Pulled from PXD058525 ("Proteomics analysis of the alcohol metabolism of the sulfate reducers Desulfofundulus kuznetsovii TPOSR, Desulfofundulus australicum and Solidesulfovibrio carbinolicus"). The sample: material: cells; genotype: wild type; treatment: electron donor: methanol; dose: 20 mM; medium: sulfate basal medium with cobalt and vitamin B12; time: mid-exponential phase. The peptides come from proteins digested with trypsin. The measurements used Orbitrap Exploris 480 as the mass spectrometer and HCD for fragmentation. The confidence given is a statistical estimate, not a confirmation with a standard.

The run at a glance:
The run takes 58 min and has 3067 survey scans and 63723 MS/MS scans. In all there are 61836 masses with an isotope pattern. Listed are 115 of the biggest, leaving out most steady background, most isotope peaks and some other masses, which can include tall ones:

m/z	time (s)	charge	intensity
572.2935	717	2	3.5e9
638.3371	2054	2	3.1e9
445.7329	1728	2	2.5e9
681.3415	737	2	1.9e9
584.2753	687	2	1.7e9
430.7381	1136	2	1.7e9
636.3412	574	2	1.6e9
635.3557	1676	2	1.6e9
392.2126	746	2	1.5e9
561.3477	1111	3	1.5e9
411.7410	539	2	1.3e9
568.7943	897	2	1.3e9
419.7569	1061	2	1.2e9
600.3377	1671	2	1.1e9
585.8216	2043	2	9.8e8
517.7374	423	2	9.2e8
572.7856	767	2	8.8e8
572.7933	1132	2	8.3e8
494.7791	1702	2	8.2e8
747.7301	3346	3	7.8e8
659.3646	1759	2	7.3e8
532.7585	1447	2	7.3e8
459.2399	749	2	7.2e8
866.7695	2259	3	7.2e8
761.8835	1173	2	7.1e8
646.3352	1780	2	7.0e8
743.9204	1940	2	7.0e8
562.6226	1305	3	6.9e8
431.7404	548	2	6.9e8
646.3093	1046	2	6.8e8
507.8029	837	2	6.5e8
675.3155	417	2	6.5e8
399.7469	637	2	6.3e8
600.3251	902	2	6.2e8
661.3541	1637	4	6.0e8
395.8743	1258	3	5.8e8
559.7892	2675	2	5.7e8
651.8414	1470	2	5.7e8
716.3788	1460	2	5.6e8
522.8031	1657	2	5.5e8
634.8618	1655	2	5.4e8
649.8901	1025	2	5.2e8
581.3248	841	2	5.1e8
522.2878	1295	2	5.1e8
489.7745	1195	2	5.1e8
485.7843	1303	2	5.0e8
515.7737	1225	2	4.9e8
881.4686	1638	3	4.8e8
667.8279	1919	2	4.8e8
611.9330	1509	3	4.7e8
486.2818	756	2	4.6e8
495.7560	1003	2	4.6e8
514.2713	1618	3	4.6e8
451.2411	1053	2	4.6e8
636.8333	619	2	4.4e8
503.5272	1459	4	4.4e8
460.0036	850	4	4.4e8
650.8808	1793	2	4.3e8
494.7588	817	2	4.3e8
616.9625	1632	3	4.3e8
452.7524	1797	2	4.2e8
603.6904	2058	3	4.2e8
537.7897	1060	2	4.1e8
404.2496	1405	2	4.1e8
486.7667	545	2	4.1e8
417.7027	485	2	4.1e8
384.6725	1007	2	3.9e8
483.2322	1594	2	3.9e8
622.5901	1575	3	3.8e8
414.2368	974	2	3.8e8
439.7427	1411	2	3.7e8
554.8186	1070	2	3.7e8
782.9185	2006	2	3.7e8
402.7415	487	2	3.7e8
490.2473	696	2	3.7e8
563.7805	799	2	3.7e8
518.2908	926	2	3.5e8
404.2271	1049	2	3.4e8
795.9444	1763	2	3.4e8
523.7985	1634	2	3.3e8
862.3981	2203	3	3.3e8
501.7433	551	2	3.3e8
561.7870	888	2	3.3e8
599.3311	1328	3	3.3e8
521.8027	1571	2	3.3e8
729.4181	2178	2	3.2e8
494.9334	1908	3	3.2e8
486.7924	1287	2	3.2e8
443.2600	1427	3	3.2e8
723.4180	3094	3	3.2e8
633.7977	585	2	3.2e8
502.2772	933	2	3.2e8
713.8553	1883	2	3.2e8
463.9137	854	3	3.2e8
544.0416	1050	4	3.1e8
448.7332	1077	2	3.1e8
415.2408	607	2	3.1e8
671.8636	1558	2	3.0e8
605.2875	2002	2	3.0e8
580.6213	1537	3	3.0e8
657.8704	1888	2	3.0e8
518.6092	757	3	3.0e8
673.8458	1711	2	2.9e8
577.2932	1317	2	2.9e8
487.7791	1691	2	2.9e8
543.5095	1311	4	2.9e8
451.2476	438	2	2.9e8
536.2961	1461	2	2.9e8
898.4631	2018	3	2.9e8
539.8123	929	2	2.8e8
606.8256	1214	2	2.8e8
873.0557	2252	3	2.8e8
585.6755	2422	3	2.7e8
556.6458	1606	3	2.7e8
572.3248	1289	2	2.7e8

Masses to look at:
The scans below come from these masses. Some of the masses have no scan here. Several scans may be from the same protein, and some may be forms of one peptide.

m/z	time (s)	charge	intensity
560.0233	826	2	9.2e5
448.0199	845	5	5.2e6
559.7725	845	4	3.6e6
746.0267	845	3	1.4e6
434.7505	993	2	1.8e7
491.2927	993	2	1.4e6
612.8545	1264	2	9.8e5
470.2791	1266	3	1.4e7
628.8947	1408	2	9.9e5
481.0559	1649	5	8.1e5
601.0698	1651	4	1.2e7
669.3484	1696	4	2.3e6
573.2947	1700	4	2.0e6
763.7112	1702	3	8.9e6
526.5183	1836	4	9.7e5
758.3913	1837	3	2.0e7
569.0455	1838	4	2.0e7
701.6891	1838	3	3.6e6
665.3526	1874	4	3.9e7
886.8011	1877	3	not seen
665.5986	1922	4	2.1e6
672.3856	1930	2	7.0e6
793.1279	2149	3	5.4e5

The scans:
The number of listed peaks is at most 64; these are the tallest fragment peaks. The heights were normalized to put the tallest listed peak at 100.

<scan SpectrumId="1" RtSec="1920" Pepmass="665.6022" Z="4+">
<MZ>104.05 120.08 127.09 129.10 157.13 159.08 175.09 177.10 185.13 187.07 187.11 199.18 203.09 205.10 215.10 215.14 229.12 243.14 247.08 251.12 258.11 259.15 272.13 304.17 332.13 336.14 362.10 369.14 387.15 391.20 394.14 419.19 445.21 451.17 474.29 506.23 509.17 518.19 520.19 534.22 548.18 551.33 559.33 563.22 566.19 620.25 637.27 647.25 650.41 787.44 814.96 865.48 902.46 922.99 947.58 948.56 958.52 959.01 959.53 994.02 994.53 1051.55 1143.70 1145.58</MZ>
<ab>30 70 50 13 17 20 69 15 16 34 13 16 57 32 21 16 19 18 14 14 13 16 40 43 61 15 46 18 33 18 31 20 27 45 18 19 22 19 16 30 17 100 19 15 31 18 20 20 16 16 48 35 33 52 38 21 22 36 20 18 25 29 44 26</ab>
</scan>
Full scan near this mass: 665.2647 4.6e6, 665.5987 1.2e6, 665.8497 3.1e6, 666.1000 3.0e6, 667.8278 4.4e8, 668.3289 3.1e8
First choice: AMELLDAAN(deam)TGAYGHPVPTVVPLGHK
Estimated confidence: probable
Peaks accounted for: 104.05 immonium M; 129.10 y1-H2O; 175.09 a2; 203.09 b2; 258.11 int(DAA); 332.13 b3; 445.21 b4; 474.29 y9++; 551.33 y5; 650.41 y6; 814.96 y16++; 865.48 y17++; 922.99 y18++; 947.58 y9; 958.52 y19++; 959.01 y19++ iso1; 1051.55 y21++; 1143.70 y11

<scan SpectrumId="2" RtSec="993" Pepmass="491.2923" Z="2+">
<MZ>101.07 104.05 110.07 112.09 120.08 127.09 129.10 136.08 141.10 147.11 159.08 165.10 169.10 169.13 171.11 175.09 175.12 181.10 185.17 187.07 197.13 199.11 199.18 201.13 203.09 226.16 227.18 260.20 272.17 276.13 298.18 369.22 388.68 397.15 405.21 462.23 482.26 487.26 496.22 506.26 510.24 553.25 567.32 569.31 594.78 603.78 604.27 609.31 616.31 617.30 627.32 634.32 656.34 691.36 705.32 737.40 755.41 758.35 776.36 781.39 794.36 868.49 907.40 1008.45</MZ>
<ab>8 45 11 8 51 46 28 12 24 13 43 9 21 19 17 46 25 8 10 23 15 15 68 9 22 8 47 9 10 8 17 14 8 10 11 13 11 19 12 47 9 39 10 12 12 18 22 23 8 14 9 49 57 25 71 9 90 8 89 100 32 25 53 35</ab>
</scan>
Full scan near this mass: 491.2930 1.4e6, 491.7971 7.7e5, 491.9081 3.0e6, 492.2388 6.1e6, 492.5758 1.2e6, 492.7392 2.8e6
First choice: ILVSGHDLK
Estimated confidence: secure
Peaks accounted for: 110.07 immonium H; 129.10 y1-H2O; 147.11 y1; 199.18 a2; 227.18 b2; 260.20 y2; 397.15 int(SGHD); 569.31 y5; 656.34 y6; 737.40 y7-H2O; 755.41 y7; 868.49 y8

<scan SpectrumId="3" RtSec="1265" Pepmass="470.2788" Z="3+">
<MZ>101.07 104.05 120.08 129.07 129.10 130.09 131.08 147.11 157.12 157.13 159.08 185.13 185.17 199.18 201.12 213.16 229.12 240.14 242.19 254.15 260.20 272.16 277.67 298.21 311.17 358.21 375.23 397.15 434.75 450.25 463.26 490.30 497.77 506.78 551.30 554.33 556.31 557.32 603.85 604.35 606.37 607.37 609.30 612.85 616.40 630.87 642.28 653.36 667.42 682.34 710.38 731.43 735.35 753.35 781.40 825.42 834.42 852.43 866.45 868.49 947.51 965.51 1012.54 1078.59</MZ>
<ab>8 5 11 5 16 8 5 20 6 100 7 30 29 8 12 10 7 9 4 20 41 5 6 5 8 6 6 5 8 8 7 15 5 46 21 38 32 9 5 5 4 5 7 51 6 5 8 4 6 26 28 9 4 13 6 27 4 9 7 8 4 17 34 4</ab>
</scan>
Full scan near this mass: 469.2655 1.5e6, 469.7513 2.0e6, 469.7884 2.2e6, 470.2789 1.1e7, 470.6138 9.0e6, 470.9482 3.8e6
First choice: AILVSGHDLKDLK
Estimated confidence: secure
Peaks accounted for: 129.10 y1-H2O; 130.09 y1-NH3; 147.11 y1; 157.13 a2; 185.13 b2; 185.17 int(LV-CO); 213.16 int(LV); 242.19 y2-H2O; 260.20 y2; 298.21 b3; 375.23 y3; 397.15 int(SGHD); 434.75 y7++; 463.26 y8++; 497.77 y9-H2O++; 506.78 y9++; 556.31 y10++; 603.85 y11-H2O++; 604.35 y11-NH3++; 612.85 y11++; 616.40 y5; 731.43 y6; 868.49 y7; 1012.54 y9
Likely co-fragmented peptide: LDGYTLTR, 2+, precursor 469.75. Ions: 229.12 b2; 490.30 y4; 653.36 y5; 710.38 y6; 825.42 y7

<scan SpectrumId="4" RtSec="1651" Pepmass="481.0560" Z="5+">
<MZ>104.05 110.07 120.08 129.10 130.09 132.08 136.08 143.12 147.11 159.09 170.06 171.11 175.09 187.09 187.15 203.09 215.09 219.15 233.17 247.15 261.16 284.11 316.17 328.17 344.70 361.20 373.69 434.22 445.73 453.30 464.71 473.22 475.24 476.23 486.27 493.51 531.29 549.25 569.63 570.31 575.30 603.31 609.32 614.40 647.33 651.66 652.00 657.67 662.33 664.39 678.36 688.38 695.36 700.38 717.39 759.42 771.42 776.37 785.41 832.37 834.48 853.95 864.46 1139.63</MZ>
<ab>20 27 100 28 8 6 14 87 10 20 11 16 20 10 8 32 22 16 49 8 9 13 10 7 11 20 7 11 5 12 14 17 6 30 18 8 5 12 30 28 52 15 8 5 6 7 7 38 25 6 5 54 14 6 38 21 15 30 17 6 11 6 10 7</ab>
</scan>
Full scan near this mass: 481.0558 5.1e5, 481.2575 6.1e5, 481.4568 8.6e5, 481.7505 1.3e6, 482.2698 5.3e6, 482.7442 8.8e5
First choice: GIFIYTHGEMLPAHGYPELKK
Estimated confidence: probable
Peaks accounted for: 104.05 immonium M; 110.07 immonium H; 120.08 immonium F; 129.10 y1-H2O; 130.09 y1-NH3; 136.08 immonium Y; 143.12 a2; 147.11 y1; 171.11 b2; 486.27 y8++; 569.63 y15+++; 570.31 y10++; 603.31 y16+++; 657.67 y17+++; 695.36 b6; 785.41 y14++; 834.48 y7; 853.95 y15++; 1139.63 y10

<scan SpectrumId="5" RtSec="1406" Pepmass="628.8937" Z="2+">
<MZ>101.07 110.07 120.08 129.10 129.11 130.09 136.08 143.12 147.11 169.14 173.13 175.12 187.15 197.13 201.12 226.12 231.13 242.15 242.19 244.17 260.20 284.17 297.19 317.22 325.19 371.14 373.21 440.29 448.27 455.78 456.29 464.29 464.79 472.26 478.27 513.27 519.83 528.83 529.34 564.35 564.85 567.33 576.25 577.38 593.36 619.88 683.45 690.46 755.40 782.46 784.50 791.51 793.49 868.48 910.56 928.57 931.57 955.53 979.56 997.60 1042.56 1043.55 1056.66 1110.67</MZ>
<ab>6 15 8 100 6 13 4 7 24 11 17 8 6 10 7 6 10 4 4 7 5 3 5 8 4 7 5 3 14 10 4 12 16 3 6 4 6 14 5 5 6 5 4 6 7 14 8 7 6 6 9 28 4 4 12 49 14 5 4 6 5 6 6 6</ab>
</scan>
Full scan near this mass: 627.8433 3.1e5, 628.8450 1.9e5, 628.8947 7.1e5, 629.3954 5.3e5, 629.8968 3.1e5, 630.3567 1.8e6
First choice: SLKHTLIFGIK
Estimated confidence: secure
Peaks accounted for: 110.07 immonium H; 120.08 immonium F; 129.10 y1-H2O; 130.09 y1-NH3; 147.11 y1; 173.13 a2; 201.12 b2; 242.19 y2-H2O; 260.20 y2; 284.17 b5++; 317.22 y3; 448.27 b4-H2O; 455.78 y8-H2O++; 464.29 y4; 464.79 y8++; 519.83 y9-H2O++; 528.83 y9++; 567.33 b5; 577.38 y5; 619.88 precursor-H2O++; 690.46 y6; 791.51 y7; 793.49 b7; 910.56 y8-H2O; 928.57 y8; 979.56 b9-H2O; 997.60 b9; 1056.66 y9; 1110.67 b10

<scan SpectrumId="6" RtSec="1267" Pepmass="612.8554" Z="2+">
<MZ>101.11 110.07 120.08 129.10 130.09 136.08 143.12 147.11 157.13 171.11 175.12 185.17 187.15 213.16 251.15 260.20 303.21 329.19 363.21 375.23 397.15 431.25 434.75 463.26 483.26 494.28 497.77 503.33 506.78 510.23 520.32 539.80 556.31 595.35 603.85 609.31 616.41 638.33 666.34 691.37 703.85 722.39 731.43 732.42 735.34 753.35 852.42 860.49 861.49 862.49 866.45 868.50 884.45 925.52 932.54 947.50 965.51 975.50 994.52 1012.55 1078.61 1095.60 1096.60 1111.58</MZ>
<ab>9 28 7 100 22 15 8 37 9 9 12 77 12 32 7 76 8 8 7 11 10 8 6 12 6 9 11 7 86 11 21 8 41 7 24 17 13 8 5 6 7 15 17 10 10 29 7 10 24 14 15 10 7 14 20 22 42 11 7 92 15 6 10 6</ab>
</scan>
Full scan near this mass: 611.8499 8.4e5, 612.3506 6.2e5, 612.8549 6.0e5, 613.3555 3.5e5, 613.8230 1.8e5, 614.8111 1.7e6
Relative to scan 3, the neutral mass is about 184.12 Da lighter. The two peak together, so the shorter may have broken off the longer in the ion source. The peaks in common include that scan's y5, y6, y7, y7++, y8++, y9, y9++ and y10++.
First choice: LVSGHDLKDLK
Estimated confidence: secure
Peaks accounted for: 101.11 immonium K; 110.07 immonium H; 129.10 y1-H2O; 130.09 y1-NH3; 147.11 y1; 185.17 a2; 213.16 b2; 260.20 y2; 375.23 y3; 397.15 int(SGHD); 434.75 y7++; 463.26 y8++; 483.26 b9++; 494.28 b5; 497.77 y9-H2O++; 503.33 y4; 506.78 y9++; 539.80 b10++; 556.31 y10++; 603.85 precursor-H2O++; 609.31 b6; 616.41 y5; 722.39 b7; 731.43 y6; 868.50 y7; 925.52 y8; 947.50 b9-H2O; 965.51 b9; 1012.55 y9

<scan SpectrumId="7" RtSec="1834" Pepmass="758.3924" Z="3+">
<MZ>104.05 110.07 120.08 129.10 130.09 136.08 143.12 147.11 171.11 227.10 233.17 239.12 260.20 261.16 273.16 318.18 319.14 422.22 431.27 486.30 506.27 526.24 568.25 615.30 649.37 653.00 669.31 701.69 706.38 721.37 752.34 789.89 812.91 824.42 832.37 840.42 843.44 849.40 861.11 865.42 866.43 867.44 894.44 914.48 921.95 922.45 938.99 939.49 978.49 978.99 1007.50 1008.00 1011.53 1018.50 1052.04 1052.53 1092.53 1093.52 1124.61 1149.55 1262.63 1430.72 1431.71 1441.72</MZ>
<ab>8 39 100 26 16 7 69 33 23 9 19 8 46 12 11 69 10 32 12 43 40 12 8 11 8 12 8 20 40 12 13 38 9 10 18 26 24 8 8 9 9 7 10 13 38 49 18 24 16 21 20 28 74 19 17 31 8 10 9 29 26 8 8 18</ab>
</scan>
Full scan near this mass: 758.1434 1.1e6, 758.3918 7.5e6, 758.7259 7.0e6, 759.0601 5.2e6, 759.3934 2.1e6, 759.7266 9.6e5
Compared with scan 4, the neutral mass is about 128.09 Da lighter. Shared peaks include that scan's b2 and y1. Shifted by that mass, divided by the ion's charge: scan 4's y7 to 706.38 (y6 here), y8++ to 422.22 (y7++ here), y10 to 1011.53 (y9 here), y10++ to 506.27 (y9++ here), y14++ to 721.37 (y13++ here).
First choice: GIFIYTHGEMLPAHGYPELK
Estimated confidence: secure
Peaks accounted for: 104.05 immonium M; 110.07 immonium H; 120.08 immonium F; 129.10 y1-H2O; 130.09 y1-NH3; 136.08 immonium Y; 143.12 a2; 147.11 y1; 171.11 b2; 227.10 int(PE); 233.17 int(IF-CO); 239.12 int(TH); 260.20 y2; 261.16 int(IF); 318.18 b3; 422.22 y7++; 431.27 b4; 486.30 y4; 506.27 y9++; 526.24 int(PAHGY); 649.37 y5; 701.69 y18+++; 706.38 y6; 721.37 y13++; 789.89 y14++; 812.91 b15++; 840.42 y15++; 843.44 y7; 894.44 b16++; 914.48 y8; 921.95 y16++; 922.45 y16++ iso1; 978.49 y17++; 978.99 y17++ iso1; 1011.53 y9; 1018.50 b9; 1052.04 y18++; 1052.53 y18++ iso1; 1124.61 y10; 1149.55 b10; 1262.63 b11; 1430.72 b13; 1441.72 y13

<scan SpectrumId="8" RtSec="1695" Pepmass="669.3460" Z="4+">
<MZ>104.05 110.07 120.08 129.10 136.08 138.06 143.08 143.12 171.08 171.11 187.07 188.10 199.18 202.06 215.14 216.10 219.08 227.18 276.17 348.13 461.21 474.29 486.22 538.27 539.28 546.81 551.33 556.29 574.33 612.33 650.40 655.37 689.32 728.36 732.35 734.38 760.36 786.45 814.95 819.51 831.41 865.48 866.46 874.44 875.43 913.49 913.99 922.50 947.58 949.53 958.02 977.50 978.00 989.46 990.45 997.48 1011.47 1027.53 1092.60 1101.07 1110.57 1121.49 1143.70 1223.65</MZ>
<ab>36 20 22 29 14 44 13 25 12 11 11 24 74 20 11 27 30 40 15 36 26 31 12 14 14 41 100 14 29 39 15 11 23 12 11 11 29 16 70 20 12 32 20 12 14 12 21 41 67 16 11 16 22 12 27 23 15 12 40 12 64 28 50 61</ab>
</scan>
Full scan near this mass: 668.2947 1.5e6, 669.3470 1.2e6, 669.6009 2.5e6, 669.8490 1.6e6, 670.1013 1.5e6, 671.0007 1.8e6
Relative to scan 1, the neutral mass is about 14.98 Da heavier. The peaks in common include scan 1's y5, y6, y9, y9++, y11, y16++ and y17++.
First choice: AM(ox)ELLDAANTGAYGHPVPTVVPLGHK
Estimated confidence: probable
Peaks accounted for: 104.05 immonium M; 110.07 immonium H; 129.10 y1-H2O; 136.08 immonium Y; 143.08 int(AA); 143.12 int(LG-CO); 171.11 int(LG); 187.07 int(DA); 188.10 int(NT-CO); 199.18 int(LL-CO); 216.10 int(NT); 219.08 b2; 227.18 int(LL); 276.17 y5++; 348.13 b3; 461.21 b4; 474.29 y9++; 551.33 y5; 556.29 b5-H2O; 650.40 y6; 689.32 b6; 760.36 b7; 814.95 y16++; 865.48 y17++; 913.49 y18-H2O++; 913.99 y18-NH3++; 922.50 y18++; 947.58 y9; 958.02 y19++; 1143.70 y11

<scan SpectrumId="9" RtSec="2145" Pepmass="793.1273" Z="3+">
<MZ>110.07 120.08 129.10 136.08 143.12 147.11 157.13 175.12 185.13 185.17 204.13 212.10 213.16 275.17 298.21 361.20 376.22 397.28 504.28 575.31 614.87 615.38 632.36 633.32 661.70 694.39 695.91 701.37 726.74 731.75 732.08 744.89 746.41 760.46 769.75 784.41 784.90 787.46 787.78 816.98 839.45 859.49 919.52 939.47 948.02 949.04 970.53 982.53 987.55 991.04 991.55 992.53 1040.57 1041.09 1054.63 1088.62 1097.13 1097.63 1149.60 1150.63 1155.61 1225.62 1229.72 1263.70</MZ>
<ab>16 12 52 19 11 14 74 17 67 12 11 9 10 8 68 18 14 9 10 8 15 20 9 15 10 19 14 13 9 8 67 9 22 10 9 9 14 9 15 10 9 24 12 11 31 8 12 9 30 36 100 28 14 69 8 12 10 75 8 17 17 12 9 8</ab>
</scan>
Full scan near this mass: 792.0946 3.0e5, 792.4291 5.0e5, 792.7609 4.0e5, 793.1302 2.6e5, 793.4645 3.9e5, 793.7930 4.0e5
Compared with scan 3, this peptide measures about 968.55 Da heavier. The peaks in common include scan 3's b2, b3 and y1. Moved by the same mass, divided by the ion's charge: that scan's y9++ to 991.04 (y18++ here), y10++ to 1040.57 (y19++ here), y11++ to 1097.13 (y20++ here).
First choice: AILVSGHDLKDLKQLLEQTAGK
Estimated confidence: secure
Peaks accounted for: 110.07 immonium H; 129.10 y1-H2O; 147.11 y1; 157.13 a2; 185.13 b2; 185.17 int(LV-CO); 204.13 y2; 213.16 int(LV); 275.17 y3; 298.21 b3; 376.22 y4; 397.28 b4; 504.28 y5; 575.31 b11++; 614.87 y11++; 633.32 y6; 695.91 b13++; 731.75 y20+++; 746.41 y7; 859.49 y8; 970.53 y9-NH3; 982.53 y18-NH3++; 987.55 y9; 991.04 y18++; 1040.57 y19++; 1088.62 y20-NH3++; 1097.13 y20++; 1097.63 y10-H2O

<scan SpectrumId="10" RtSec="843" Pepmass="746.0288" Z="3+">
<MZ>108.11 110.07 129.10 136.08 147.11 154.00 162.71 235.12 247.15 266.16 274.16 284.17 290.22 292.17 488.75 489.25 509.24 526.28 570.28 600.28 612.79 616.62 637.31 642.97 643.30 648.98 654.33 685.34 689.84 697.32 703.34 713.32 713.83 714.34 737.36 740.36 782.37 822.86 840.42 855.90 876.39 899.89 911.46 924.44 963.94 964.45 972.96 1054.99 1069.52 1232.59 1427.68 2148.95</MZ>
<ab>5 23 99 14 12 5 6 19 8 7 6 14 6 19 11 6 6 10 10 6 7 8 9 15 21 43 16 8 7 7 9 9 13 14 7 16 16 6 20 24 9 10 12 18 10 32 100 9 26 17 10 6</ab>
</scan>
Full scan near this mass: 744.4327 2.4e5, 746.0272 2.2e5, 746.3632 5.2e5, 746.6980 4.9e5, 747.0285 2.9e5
First choice: KYPHFHGHYGTAWQNQHK
Estimated confidence: secure
Peaks accounted for: 110.07 immonium H; 129.10 y1-H2O; 136.08 immonium Y; 147.11 y1; 235.12 int(PH); 266.16 y2-H2O; 274.16 b2-H2O; 284.17 y2; 292.17 b2; 526.28 b4; 612.79 b10++; 616.62 y15+++; 637.31 y5-NH3; 648.98 y16+++; 654.33 y5; 685.34 y11++; 689.84 b12-H2O++; 703.34 y17+++; 713.83 y12++; 714.34 y12++ iso1; 740.36 precursor-NH3+++; 782.37 y13++; 840.42 y6; 855.90 b14++; 911.46 y7; 924.44 y15++; 963.94 y16-H2O++; 964.45 y16-NH3++; 972.96 y16++; 1069.52 y9; 1232.59 y10

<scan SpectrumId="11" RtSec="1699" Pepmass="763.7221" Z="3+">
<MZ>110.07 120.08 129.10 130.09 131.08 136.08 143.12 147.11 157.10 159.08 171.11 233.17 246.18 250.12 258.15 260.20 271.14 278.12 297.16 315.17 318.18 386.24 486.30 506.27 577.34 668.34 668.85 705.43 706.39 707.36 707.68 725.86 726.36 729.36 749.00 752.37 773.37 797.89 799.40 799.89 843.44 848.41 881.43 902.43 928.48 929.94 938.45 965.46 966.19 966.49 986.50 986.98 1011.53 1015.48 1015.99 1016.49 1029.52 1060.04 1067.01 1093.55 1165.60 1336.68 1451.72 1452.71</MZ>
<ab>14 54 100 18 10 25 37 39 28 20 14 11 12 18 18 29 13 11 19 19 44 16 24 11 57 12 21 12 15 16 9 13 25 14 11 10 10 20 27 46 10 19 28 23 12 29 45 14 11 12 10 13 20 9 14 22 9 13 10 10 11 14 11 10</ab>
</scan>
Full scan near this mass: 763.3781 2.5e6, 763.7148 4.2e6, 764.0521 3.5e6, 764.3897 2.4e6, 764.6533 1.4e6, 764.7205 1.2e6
Compared with scan 7, this peptide measures about 15.99 Da heavier. The peaks in common include scan 7's b3, y1, y2, y4, y6, y7, y9 and y9++. Shifted by that mass, divided by the ion's charge: scan 7's b16++ to 902.43, y13++ to 729.36, y14++ to 797.89, y15++ to 848.41, y16++ to 929.94.
First choice: GIFIYTHGEM(ox)LPAHGYPELK
Estimated confidence: secure
Peaks accounted for: 110.07 immonium H; 120.08 immonium F; 129.10 y1-H2O; 130.09 y1-NH3; 136.08 immonium Y; 143.12 a2; 147.11 y1; 171.11 b2; 260.20 y2; 318.18 b3; 486.30 y4; 506.27 y9++; 706.39 y6; 729.36 y13++; 797.89 y14++; 843.44 y7; 848.41 y15++; 902.43 b16++; 929.94 y16++; 986.50 y17++; 1011.53 y9; 1015.48 b18++; 1015.99 b18++ iso1; 1016.49 b18++ iso2

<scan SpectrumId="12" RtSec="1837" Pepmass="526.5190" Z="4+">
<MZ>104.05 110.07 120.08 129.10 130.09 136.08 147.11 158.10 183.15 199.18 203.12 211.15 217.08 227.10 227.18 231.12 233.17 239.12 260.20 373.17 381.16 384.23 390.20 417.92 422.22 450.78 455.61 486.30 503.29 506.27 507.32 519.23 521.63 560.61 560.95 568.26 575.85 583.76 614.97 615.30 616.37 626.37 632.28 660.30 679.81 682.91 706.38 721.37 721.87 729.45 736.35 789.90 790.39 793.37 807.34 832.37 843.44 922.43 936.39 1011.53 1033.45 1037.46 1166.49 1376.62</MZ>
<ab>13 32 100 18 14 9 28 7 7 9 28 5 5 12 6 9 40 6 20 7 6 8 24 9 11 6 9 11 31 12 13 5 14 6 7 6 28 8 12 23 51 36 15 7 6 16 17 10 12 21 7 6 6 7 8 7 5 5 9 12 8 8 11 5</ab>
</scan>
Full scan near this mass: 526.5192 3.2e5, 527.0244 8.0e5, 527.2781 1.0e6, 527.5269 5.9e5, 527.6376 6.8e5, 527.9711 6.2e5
Compared with scan 7, the neutral mass is about 170.11 Da lighter. The two peak together, so the shorter may have broken off the longer in the ion source. Shared peaks include scan 7's y4, y6, y7, y7++, y9, y9++, y13++ and y14++.
First choice: FIYTHGEMLPAHGYPELK
Estimated confidence: secure
Peaks accounted for: 104.05 immonium M; 110.07 immonium H; 120.08 immonium F; 129.10 y1-H2O; 130.09 y1-NH3; 136.08 immonium Y; 147.11 y1; 233.17 a2; 260.20 y2; 422.22 y7++; 486.30 y4; 506.27 y9++; 560.61 y15+++; 560.95 y15+++ iso1; 614.97 y16+++; 615.30 y16+++ iso1; 706.38 y6; 721.37 y13++; 721.87 y13++ iso1; 789.90 y14++; 843.44 y7; 922.43 b16++; 1011.53 y9

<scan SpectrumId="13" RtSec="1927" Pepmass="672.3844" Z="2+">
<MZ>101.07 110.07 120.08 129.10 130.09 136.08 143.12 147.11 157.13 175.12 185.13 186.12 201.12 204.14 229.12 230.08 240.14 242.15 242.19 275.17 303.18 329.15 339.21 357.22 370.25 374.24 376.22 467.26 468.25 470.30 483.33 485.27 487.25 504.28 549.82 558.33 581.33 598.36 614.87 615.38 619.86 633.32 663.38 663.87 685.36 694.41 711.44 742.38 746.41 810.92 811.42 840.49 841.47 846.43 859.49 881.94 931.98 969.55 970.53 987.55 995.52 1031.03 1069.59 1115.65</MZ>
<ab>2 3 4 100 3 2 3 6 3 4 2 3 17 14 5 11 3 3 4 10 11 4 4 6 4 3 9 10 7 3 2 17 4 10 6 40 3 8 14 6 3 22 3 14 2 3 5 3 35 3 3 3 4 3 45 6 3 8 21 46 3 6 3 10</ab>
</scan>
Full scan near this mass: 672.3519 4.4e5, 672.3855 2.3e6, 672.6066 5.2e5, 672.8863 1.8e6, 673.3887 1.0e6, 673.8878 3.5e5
Compared with scan 9, the neutral mass is about 1033.61 Da lighter. Recurring here: that scan's y3, y4, y5, y6, y7, y8, y9 and y11++.
First choice: DLKQLLEQTAGK
Estimated confidence: secure
Peaks accounted for: 101.07 immonium Q; 129.10 y1-H2O; 130.09 y1-NH3; 147.11 y1; 186.12 y2-H2O; 201.12 a2; 204.14 y2; 229.12 b2; 242.15 int(QL); 242.19 int(LK); 275.17 y3; 339.21 b3-H2O; 357.22 b3; 370.25 int(LKQ); 376.22 y4; 467.26 b4-H2O; 483.33 int(LKQL); 485.27 b4; 487.25 y5-NH3; 504.28 y5; 549.82 y10-NH3++; 558.33 y10++; 581.33 b5-NH3; 598.36 b5; 614.87 y11++; 633.32 y6; 663.38 precursor-H2O++; 663.87 precursor-NH3++; 694.41 b6-NH3; 711.44 b6; 746.41 y7; 840.49 b7; 841.47 y8-H2O; 859.49 y8; 969.55 y9-H2O; 970.53 y9-NH3; 987.55 y9; 1069.59 b9; 1115.65 y10

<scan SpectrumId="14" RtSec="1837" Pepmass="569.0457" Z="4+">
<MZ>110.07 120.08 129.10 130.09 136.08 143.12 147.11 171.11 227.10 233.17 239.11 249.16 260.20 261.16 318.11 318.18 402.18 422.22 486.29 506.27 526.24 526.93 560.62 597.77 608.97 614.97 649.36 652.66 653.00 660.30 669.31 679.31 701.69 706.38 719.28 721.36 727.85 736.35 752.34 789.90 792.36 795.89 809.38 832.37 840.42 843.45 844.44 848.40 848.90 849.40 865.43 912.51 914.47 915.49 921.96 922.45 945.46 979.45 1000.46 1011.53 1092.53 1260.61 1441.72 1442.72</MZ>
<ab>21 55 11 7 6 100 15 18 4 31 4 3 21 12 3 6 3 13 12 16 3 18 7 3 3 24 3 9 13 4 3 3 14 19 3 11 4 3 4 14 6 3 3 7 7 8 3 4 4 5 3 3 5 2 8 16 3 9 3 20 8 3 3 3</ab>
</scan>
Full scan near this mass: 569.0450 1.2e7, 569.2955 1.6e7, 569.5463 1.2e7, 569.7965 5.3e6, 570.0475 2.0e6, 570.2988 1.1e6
Same neutral mass as scan 7, in a different charge state and at about the same time. The peaks in common include scan 7's y9, y9++, y13, y13++, y14++, y15++, y16++ and y18+++.
First choice: GIFIYTHGEMLPAHGYPELK
Estimated confidence: secure
Peaks accounted for: 110.07 immonium H; 120.08 immonium F; 129.10 y1-H2O; 130.09 y1-NH3; 136.08 immonium Y; 143.12 a2; 147.11 y1; 171.11 b2; 227.10 int(PE); 233.17 int(IF-CO); 239.11 int(TH); 260.20 y2; 261.16 int(IF); 318.11 int(GEM); 318.18 b3; 402.18 int(YTH); 422.22 y7++; 486.29 y4; 506.27 y9++; 526.24 int(PAHGY); 526.93 y14+++; 560.62 y15+++; 614.97 y16+++; 649.36 y5; 652.66 y17+++; 653.00 y17+++ iso1; 701.69 y18+++; 706.38 y6; 721.36 y13++; 789.90 y14++; 840.42 y15++; 843.45 y7; 914.47 y8; 921.96 y16++; 1011.53 y9; 1441.72 y13; 1442.72 y13 iso1

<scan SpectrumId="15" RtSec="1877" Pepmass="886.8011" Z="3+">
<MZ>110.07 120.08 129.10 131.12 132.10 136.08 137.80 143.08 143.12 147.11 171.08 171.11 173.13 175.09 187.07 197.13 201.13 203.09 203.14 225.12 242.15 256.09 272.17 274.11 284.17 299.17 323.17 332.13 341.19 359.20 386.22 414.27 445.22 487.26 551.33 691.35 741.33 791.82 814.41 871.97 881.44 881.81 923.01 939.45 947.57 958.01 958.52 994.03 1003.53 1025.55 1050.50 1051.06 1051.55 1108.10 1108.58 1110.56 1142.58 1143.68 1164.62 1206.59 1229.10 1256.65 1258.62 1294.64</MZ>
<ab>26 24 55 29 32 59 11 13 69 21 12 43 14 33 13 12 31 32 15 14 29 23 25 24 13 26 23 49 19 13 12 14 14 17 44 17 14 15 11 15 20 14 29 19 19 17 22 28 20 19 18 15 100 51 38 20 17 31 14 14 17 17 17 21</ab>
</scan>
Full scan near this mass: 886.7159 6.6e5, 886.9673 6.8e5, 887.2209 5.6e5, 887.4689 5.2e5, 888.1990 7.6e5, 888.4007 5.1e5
Relative to scan 1, the neutral mass is about 1.00 Da lighter. Shared peaks include that scan's b2, b3, b4, y5, y9 and y11. Shifted by that mass, divided by the ion's charge: scan 1's y19++ to 958.01, y21++ to 1051.06.
First choice: AMELLDAANTGAYGHPVPTVVPLGHK
Estimated confidence: probable
Peaks accounted for: 110.07 immonium H; 129.10 y1-H2O; 136.08 immonium Y; 147.11 y1; 175.09 a2; 203.09 b2; 284.17 y2; 332.13 b3; 341.19 y3; 445.22 b4; 487.26 int(MELL); 551.33 y5; 947.57 y9; 958.01 y19++; 1051.06 y21++; 1143.68 y11; 1256.65 b25++

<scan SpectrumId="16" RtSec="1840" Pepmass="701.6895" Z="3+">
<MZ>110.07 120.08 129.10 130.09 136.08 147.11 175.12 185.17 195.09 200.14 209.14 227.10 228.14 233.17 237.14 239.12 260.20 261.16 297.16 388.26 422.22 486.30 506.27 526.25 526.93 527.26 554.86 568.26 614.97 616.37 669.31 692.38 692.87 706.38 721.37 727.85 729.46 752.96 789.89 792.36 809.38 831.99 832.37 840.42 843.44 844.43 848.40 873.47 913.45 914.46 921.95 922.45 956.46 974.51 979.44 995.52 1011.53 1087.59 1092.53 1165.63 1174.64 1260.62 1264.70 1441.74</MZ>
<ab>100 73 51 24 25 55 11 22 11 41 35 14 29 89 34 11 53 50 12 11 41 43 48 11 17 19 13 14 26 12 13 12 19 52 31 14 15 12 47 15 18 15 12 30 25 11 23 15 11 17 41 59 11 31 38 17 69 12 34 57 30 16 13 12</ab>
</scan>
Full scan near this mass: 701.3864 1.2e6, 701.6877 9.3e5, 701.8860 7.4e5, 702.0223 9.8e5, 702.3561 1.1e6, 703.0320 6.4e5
The same neutral mass as scan 12, in a different charge state and at about the same time. The peaks in common include that scan's y6, y7, y7++, y9, y9++, y13++, y14++ and y16+++.
First choice: FIYTHGEMLPAHGYPELK
Estimated confidence: secure
Peaks accounted for: 110.07 immonium H; 120.08 immonium F; 129.10 y1-H2O; 130.09 y1-NH3; 136.08 immonium Y; 147.11 y1; 195.09 int(HG); 227.10 int(PE); 233.17 a2; 239.12 int(TH); 260.20 y2; 261.16 b2; 422.22 y7++; 486.30 y4; 506.27 y9++; 526.25 int(PAHGY); 614.97 y16+++; 706.38 y6; 721.37 y13++; 727.85 b13++; 789.89 y14++; 809.38 b14++; 840.42 y15++; 843.44 y7; 848.40 b7; 921.95 y16++; 922.45 y16++ iso1; 979.44 b8; 1011.53 y9; 1092.53 b9; 1260.62 b11

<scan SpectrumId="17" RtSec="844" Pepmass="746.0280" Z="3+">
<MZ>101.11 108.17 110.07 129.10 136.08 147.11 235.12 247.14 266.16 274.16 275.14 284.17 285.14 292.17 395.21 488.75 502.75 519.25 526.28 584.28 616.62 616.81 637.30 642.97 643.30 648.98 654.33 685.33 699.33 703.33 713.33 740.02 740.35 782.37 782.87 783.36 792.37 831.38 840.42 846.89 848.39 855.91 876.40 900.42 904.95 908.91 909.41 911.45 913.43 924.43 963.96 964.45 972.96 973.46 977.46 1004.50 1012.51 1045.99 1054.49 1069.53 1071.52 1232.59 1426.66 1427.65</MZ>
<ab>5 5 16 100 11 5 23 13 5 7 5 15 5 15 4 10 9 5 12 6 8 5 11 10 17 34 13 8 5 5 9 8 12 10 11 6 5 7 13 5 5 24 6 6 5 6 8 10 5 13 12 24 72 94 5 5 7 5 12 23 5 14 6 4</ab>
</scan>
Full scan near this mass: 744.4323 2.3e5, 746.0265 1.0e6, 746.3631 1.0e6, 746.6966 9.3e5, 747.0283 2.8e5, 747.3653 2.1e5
The same precursor as scan 10 and at about the same time. Shared peaks include that scan's y10, y11++, y13++, y15++, y15+++, y16++, y16+++ and y17+++.
First choice: KYPHFHGHYGTAWQNQHK
Estimated confidence: secure
Peaks accounted for: 101.11 a1; 110.07 immonium H; 129.10 y1-H2O; 136.08 immonium Y; 147.11 y1; 235.12 int(PH); 266.16 y2-H2O; 274.16 b2-H2O; 275.14 b2-NH3; 284.17 y2; 285.14 int(HF); 292.17 b2; 395.21 y3-NH3; 502.75 b8++; 519.25 int(PHFH); 526.28 b4; 584.28 b9++; 616.62 y15+++; 616.81 y10++; 637.30 y5-NH3; 648.98 y16+++; 654.33 y5; 685.33 y11++; 703.33 y17+++; 713.33 int(PHFHGH); 740.02 precursor-H2O+++; 740.35 precursor-NH3+++; 782.37 y13++; 782.87 b13-H2O++; 783.36 b13-NH3++; 840.42 y6; 846.89 b14-H2O++; 855.91 b14++; 911.45 y7; 924.43 y15++; 963.96 y16-H2O++; 964.45 y16-NH3++; 972.96 y16++; 973.46 y16++ iso1; 1004.50 b8; 1012.51 y8; 1045.99 y17-NH3++; 1054.49 y17++; 1069.53 y9; 1232.59 y10; 1426.66 y12

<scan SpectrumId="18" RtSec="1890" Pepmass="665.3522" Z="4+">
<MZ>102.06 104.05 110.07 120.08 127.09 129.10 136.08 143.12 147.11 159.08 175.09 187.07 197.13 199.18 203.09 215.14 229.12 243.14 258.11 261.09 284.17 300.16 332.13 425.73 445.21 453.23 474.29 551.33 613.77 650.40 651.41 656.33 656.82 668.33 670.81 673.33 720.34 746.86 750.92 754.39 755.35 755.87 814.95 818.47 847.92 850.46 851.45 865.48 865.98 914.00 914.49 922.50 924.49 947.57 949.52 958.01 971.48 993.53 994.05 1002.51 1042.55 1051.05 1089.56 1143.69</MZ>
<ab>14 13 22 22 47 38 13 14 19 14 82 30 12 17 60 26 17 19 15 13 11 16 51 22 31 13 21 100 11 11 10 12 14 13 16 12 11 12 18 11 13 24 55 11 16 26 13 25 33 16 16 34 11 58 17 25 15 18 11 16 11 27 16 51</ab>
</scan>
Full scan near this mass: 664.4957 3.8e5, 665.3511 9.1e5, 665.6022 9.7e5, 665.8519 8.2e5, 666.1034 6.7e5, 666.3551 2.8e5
The same neutral mass as scan 15, in a different charge state and at about the same time. Recurring here: that scan's b4, y1, y2, y5, y9, y11, y19++ and y21++.
First choice: AMELLDAANTGAYGHPVPTVVPLGHK
Estimated confidence: secure
Peaks accounted for: 102.06 immonium E; 104.05 immonium M; 110.07 immonium H; 129.10 y1-H2O; 136.08 immonium Y; 147.11 y1; 159.08 int(TG); 175.09 a2; 187.07 int(DA); 197.13 int(PV); 203.09 b2; 215.14 int(EL-CO); 229.12 int(LD); 243.14 int(EL); 258.11 int(DAA); 261.09 int(ME); 284.17 y2; 300.16 int(LDA); 332.13 b3; 445.21 b4; 474.29 y9++; 551.33 y5; 650.40 y6; 673.33 b6; 750.92 y14++; 814.95 y16++; 865.48 y17++; 865.98 y17++ iso1; 922.50 y18++; 947.57 y9; 958.01 y19++; 993.53 y20++; 1051.05 y21++; 1143.69 y11

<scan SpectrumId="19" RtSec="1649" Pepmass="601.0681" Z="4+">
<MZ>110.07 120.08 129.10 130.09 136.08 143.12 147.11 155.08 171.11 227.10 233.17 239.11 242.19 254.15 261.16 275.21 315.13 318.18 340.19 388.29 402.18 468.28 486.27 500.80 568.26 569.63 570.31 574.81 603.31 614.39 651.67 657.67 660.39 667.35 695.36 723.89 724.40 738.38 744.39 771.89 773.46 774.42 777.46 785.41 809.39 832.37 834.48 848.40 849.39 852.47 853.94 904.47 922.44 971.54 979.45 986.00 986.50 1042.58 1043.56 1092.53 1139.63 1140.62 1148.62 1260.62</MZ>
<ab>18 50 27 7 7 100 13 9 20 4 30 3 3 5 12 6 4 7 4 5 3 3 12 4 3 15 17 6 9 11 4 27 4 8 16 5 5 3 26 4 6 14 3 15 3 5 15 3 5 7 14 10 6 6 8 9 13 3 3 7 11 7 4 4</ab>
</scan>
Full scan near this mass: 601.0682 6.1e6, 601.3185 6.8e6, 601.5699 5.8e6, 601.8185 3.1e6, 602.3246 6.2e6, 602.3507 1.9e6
Same neutral mass as scan 4, in a different charge state and at about the same time. Shared peaks include that scan's y8++, y10, y10++, y14++, y15++, y15+++, y16+++ and y17+++.
First choice: GIFIYTHGEMLPAHGYPELKK
Estimated confidence: secure
Peaks accounted for: 110.07 immonium H; 120.08 immonium F; 129.10 y1-H2O; 130.09 y1-NH3; 136.08 immonium Y; 143.12 a2; 147.11 y1; 171.11 b2; 227.10 int(PE); 233.17 int(IF-CO); 239.11 int(TH); 242.19 int(LK); 261.16 int(IF); 275.21 y2; 318.18 b3; 340.19 int(PEL); 388.29 y3; 402.18 int(YTH); 468.28 int(PELK); 486.27 y8++; 569.63 y15+++; 570.31 y10++; 603.31 y16+++; 614.39 y5; 657.67 y17+++; 695.36 y18+++; 744.39 y19+++; 777.46 y6; 785.41 y14++; 834.48 y7; 853.94 y15++; 904.47 y16++; 971.54 y8; 986.00 y17++; 986.50 y17++ iso1; 1042.58 y9; 1139.63 y10

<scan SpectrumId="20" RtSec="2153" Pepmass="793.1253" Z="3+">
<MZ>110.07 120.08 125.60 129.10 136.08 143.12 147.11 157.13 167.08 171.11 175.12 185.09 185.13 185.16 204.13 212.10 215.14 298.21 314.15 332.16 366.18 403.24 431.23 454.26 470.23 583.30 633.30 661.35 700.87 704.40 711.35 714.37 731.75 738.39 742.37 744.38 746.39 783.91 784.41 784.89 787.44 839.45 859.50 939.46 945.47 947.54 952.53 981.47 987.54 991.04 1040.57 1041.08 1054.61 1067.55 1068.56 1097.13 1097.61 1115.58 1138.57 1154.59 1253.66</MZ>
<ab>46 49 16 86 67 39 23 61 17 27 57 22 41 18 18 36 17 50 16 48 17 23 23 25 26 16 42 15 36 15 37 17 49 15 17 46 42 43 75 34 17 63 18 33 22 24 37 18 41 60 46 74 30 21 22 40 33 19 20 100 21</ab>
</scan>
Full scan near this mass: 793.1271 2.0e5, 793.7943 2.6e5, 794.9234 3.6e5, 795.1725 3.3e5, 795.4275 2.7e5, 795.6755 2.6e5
The same precursor as scan 9 and at about the same time. The peaks in common include that scan's y1, y2, y8, y9, y18++, y19++, y20++ and y20+++.
First choice: AILVSGHDLKDLKQLLEQTAGK
Estimated confidence: probable
Peaks accounted for: 110.07 immonium H; 129.10 y1-H2O; 147.11 y1; 157.13 a2; 185.13 b2; 204.13 y2; 298.21 b3; 366.18 int(HDL); 731.75 y20+++; 746.39 y7; 787.44 precursor-NH3+++; 859.50 y8; 947.54 y17++; 987.54 y9; 991.04 y18++; 1040.57 y19++; 1041.08 y19++ iso1; 1097.13 y20++; 1097.61 y10-H2O

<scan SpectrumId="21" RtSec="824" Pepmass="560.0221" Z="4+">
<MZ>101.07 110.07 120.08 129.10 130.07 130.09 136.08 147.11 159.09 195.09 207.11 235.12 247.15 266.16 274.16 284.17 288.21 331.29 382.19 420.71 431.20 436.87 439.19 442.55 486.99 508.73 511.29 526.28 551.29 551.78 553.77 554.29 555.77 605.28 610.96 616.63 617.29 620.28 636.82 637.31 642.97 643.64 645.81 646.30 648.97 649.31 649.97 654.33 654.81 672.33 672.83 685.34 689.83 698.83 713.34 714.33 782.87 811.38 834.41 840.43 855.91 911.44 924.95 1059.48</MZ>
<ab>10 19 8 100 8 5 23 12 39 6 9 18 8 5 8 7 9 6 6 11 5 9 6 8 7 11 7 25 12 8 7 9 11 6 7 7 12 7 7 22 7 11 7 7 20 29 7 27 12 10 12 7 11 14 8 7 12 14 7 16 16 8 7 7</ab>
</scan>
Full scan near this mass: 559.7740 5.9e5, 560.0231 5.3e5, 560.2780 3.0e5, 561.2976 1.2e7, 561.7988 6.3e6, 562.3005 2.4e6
First choice: KYPHFHGHYGTAWQNQHK at M+1
Estimated confidence: secure
Peaks accounted for: 101.07 immonium Q; 110.07 immonium H; 120.08 immonium F; 129.10 y1-H2O; 130.09 y1-NH3; 136.08 immonium Y; 147.11 y1; 159.09 immonium W; 195.09 int(HG); 266.16 y2-H2O; 274.16 b2-H2O; 284.17 y2; 420.71 y6++; 442.55 b11+++; 526.28 b4; 616.63 y15+++; 637.31 y5-NH3; 648.97 y16+++; 649.31 y16+++ iso1; 654.33 y5; 654.81 b11-NH3++; 685.34 y11++; 689.83 b12-H2O++; 698.83 b12++; 782.87 b13-H2O++; 840.43 y6; 855.91 b14++; 911.44 y7

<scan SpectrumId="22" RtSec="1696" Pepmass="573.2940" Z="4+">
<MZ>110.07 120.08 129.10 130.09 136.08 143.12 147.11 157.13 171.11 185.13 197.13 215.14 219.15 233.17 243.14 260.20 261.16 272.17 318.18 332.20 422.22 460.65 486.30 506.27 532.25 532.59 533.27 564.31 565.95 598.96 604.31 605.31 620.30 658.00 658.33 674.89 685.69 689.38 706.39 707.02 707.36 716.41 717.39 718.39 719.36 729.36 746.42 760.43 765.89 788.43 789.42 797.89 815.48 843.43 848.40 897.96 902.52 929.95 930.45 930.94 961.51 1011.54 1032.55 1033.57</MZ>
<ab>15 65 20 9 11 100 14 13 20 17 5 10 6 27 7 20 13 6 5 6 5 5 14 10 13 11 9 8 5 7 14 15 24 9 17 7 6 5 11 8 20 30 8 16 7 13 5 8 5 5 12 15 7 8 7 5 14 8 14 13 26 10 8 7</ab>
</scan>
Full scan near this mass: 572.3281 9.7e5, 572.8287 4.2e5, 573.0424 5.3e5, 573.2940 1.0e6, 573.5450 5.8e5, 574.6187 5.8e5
First choice: GIFIYTHGEM(ox)LPAHGYPELK at M+1
Estimated confidence: probable
Peaks accounted for: 110.07 immonium H; 120.08 immonium F; 129.10 y1-H2O; 130.09 y1-NH3; 136.08 immonium Y; 143.12 a2; 147.11 y1; 171.11 b2; 215.14 int(EL-CO); 233.17 int(IF-CO); 243.14 int(EL); 260.20 y2; 261.16 int(IF); 318.18 b3; 422.22 y7++; 486.30 y4; 506.27 y9++; 565.95 y15+++; 620.30 y16+++; 658.00 y17+++; 658.33 y17+++ iso1; 706.39 y6; 707.02 y18+++; 707.36 y18+++ iso1; 729.36 y13++; 765.89 y14-CH4SO++; 797.89 y14++; 843.43 y7; 929.95 y16++; 930.45 y16++ iso1; 1011.54 y9

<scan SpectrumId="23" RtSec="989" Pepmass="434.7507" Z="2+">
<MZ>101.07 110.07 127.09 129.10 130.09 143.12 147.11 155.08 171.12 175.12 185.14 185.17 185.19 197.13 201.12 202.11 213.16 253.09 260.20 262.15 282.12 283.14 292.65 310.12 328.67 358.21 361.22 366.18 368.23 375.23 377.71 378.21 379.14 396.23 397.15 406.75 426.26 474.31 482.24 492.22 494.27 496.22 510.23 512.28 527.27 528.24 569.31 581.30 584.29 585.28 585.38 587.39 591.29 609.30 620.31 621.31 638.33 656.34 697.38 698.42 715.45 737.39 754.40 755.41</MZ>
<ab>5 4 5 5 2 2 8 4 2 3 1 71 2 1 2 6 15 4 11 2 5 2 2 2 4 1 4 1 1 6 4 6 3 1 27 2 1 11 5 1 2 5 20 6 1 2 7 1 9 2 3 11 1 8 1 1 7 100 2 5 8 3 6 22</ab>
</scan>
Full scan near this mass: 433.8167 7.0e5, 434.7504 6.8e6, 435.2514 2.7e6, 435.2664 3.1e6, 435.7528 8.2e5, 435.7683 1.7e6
Against scan 2, the neutral mass is about 113.08 Da lighter. The two peak together, so the shorter may have broken off the longer in the ion source. Recurring here: scan 2's y1, y2, y5, y6 and y7.
First choice: LVSGHDLK
Estimated confidence: secure
Peaks accounted for: 110.07 immonium H; 129.10 y1-H2O; 130.09 y1-NH3; 147.11 y1; 185.17 a2; 213.16 b2; 253.09 int(HD); 260.20 y2; 282.12 int(SGH); 310.12 int(GHD); 328.67 y6++; 366.18 int(HDL); 375.23 y3; 378.21 y7++; 397.15 int(SGHD); 494.27 b5; 512.28 y4; 569.31 y5; 591.29 b6-H2O; 609.30 b6; 638.33 y6-H2O; 656.34 y6; 737.39 y7-H2O; 755.41 y7

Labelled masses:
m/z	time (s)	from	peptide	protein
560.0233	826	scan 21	KYPHFHGHYGTAWQNQHK at M+1	hcp
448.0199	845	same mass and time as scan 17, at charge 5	KYPHFHGHYGTAWQNQHK	hcp
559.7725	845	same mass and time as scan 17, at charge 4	KYPHFHGHYGTAWQNQHK	hcp
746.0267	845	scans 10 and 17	KYPHFHGHYGTAWQNQHK	hcp
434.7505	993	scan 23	LVSGHDLK	hcp
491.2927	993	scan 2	ILVSGHDLK	hcp
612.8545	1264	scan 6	LVSGHDLKDLK	hcp
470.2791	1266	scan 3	AILVSGHDLKDLK	hcp
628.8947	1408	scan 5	SLKHTLIFGIK	hcp
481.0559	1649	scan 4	GIFIYTHGEMLPAHGYPELKK	hcp
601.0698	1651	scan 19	GIFIYTHGEMLPAHGYPELKK	hcp
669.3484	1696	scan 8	AM(ox)ELLDAANTGAYGHPVPTVVPLGHK	hcp
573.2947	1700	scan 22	GIFIYTHGEM(ox)LPAHGYPELK at M+1	hcp
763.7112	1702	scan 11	GIFIYTHGEM(ox)LPAHGYPELK	hcp
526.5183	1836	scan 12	FIYTHGEMLPAHGYPELK	hcp
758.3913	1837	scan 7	GIFIYTHGEMLPAHGYPELK	hcp
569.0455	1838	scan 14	GIFIYTHGEMLPAHGYPELK	hcp
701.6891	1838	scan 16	FIYTHGEMLPAHGYPELK	hcp
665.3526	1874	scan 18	AMELLDAANTGAYGHPVPTVVPLGHK	hcp
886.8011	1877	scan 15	AMELLDAANTGAYGHPVPTVVPLGHK	hcp
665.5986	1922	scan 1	AMELLDAAN(deam)TGAYGHPVPTVVPLGHK	hcp
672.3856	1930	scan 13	DLKQLLEQTAGK	hcp
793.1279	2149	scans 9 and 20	AILVSGHDLKDLKQLLEQTAGK	hcp

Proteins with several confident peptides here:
- Scans 1, 2, 3, 4, 5, 6, 7, 8, 9, 10, 11, 12, 13, 14, 15, 16, 17, 18, 19, 20, 21, 22 and 23: 12 peptides of Hydroxylamine reductase (hcp, A0A4P6I3Q1, Solidesulfovibrio carbinolicus). These scans cover residues 140-150, 204-229 and 233-292 of its 538 residues.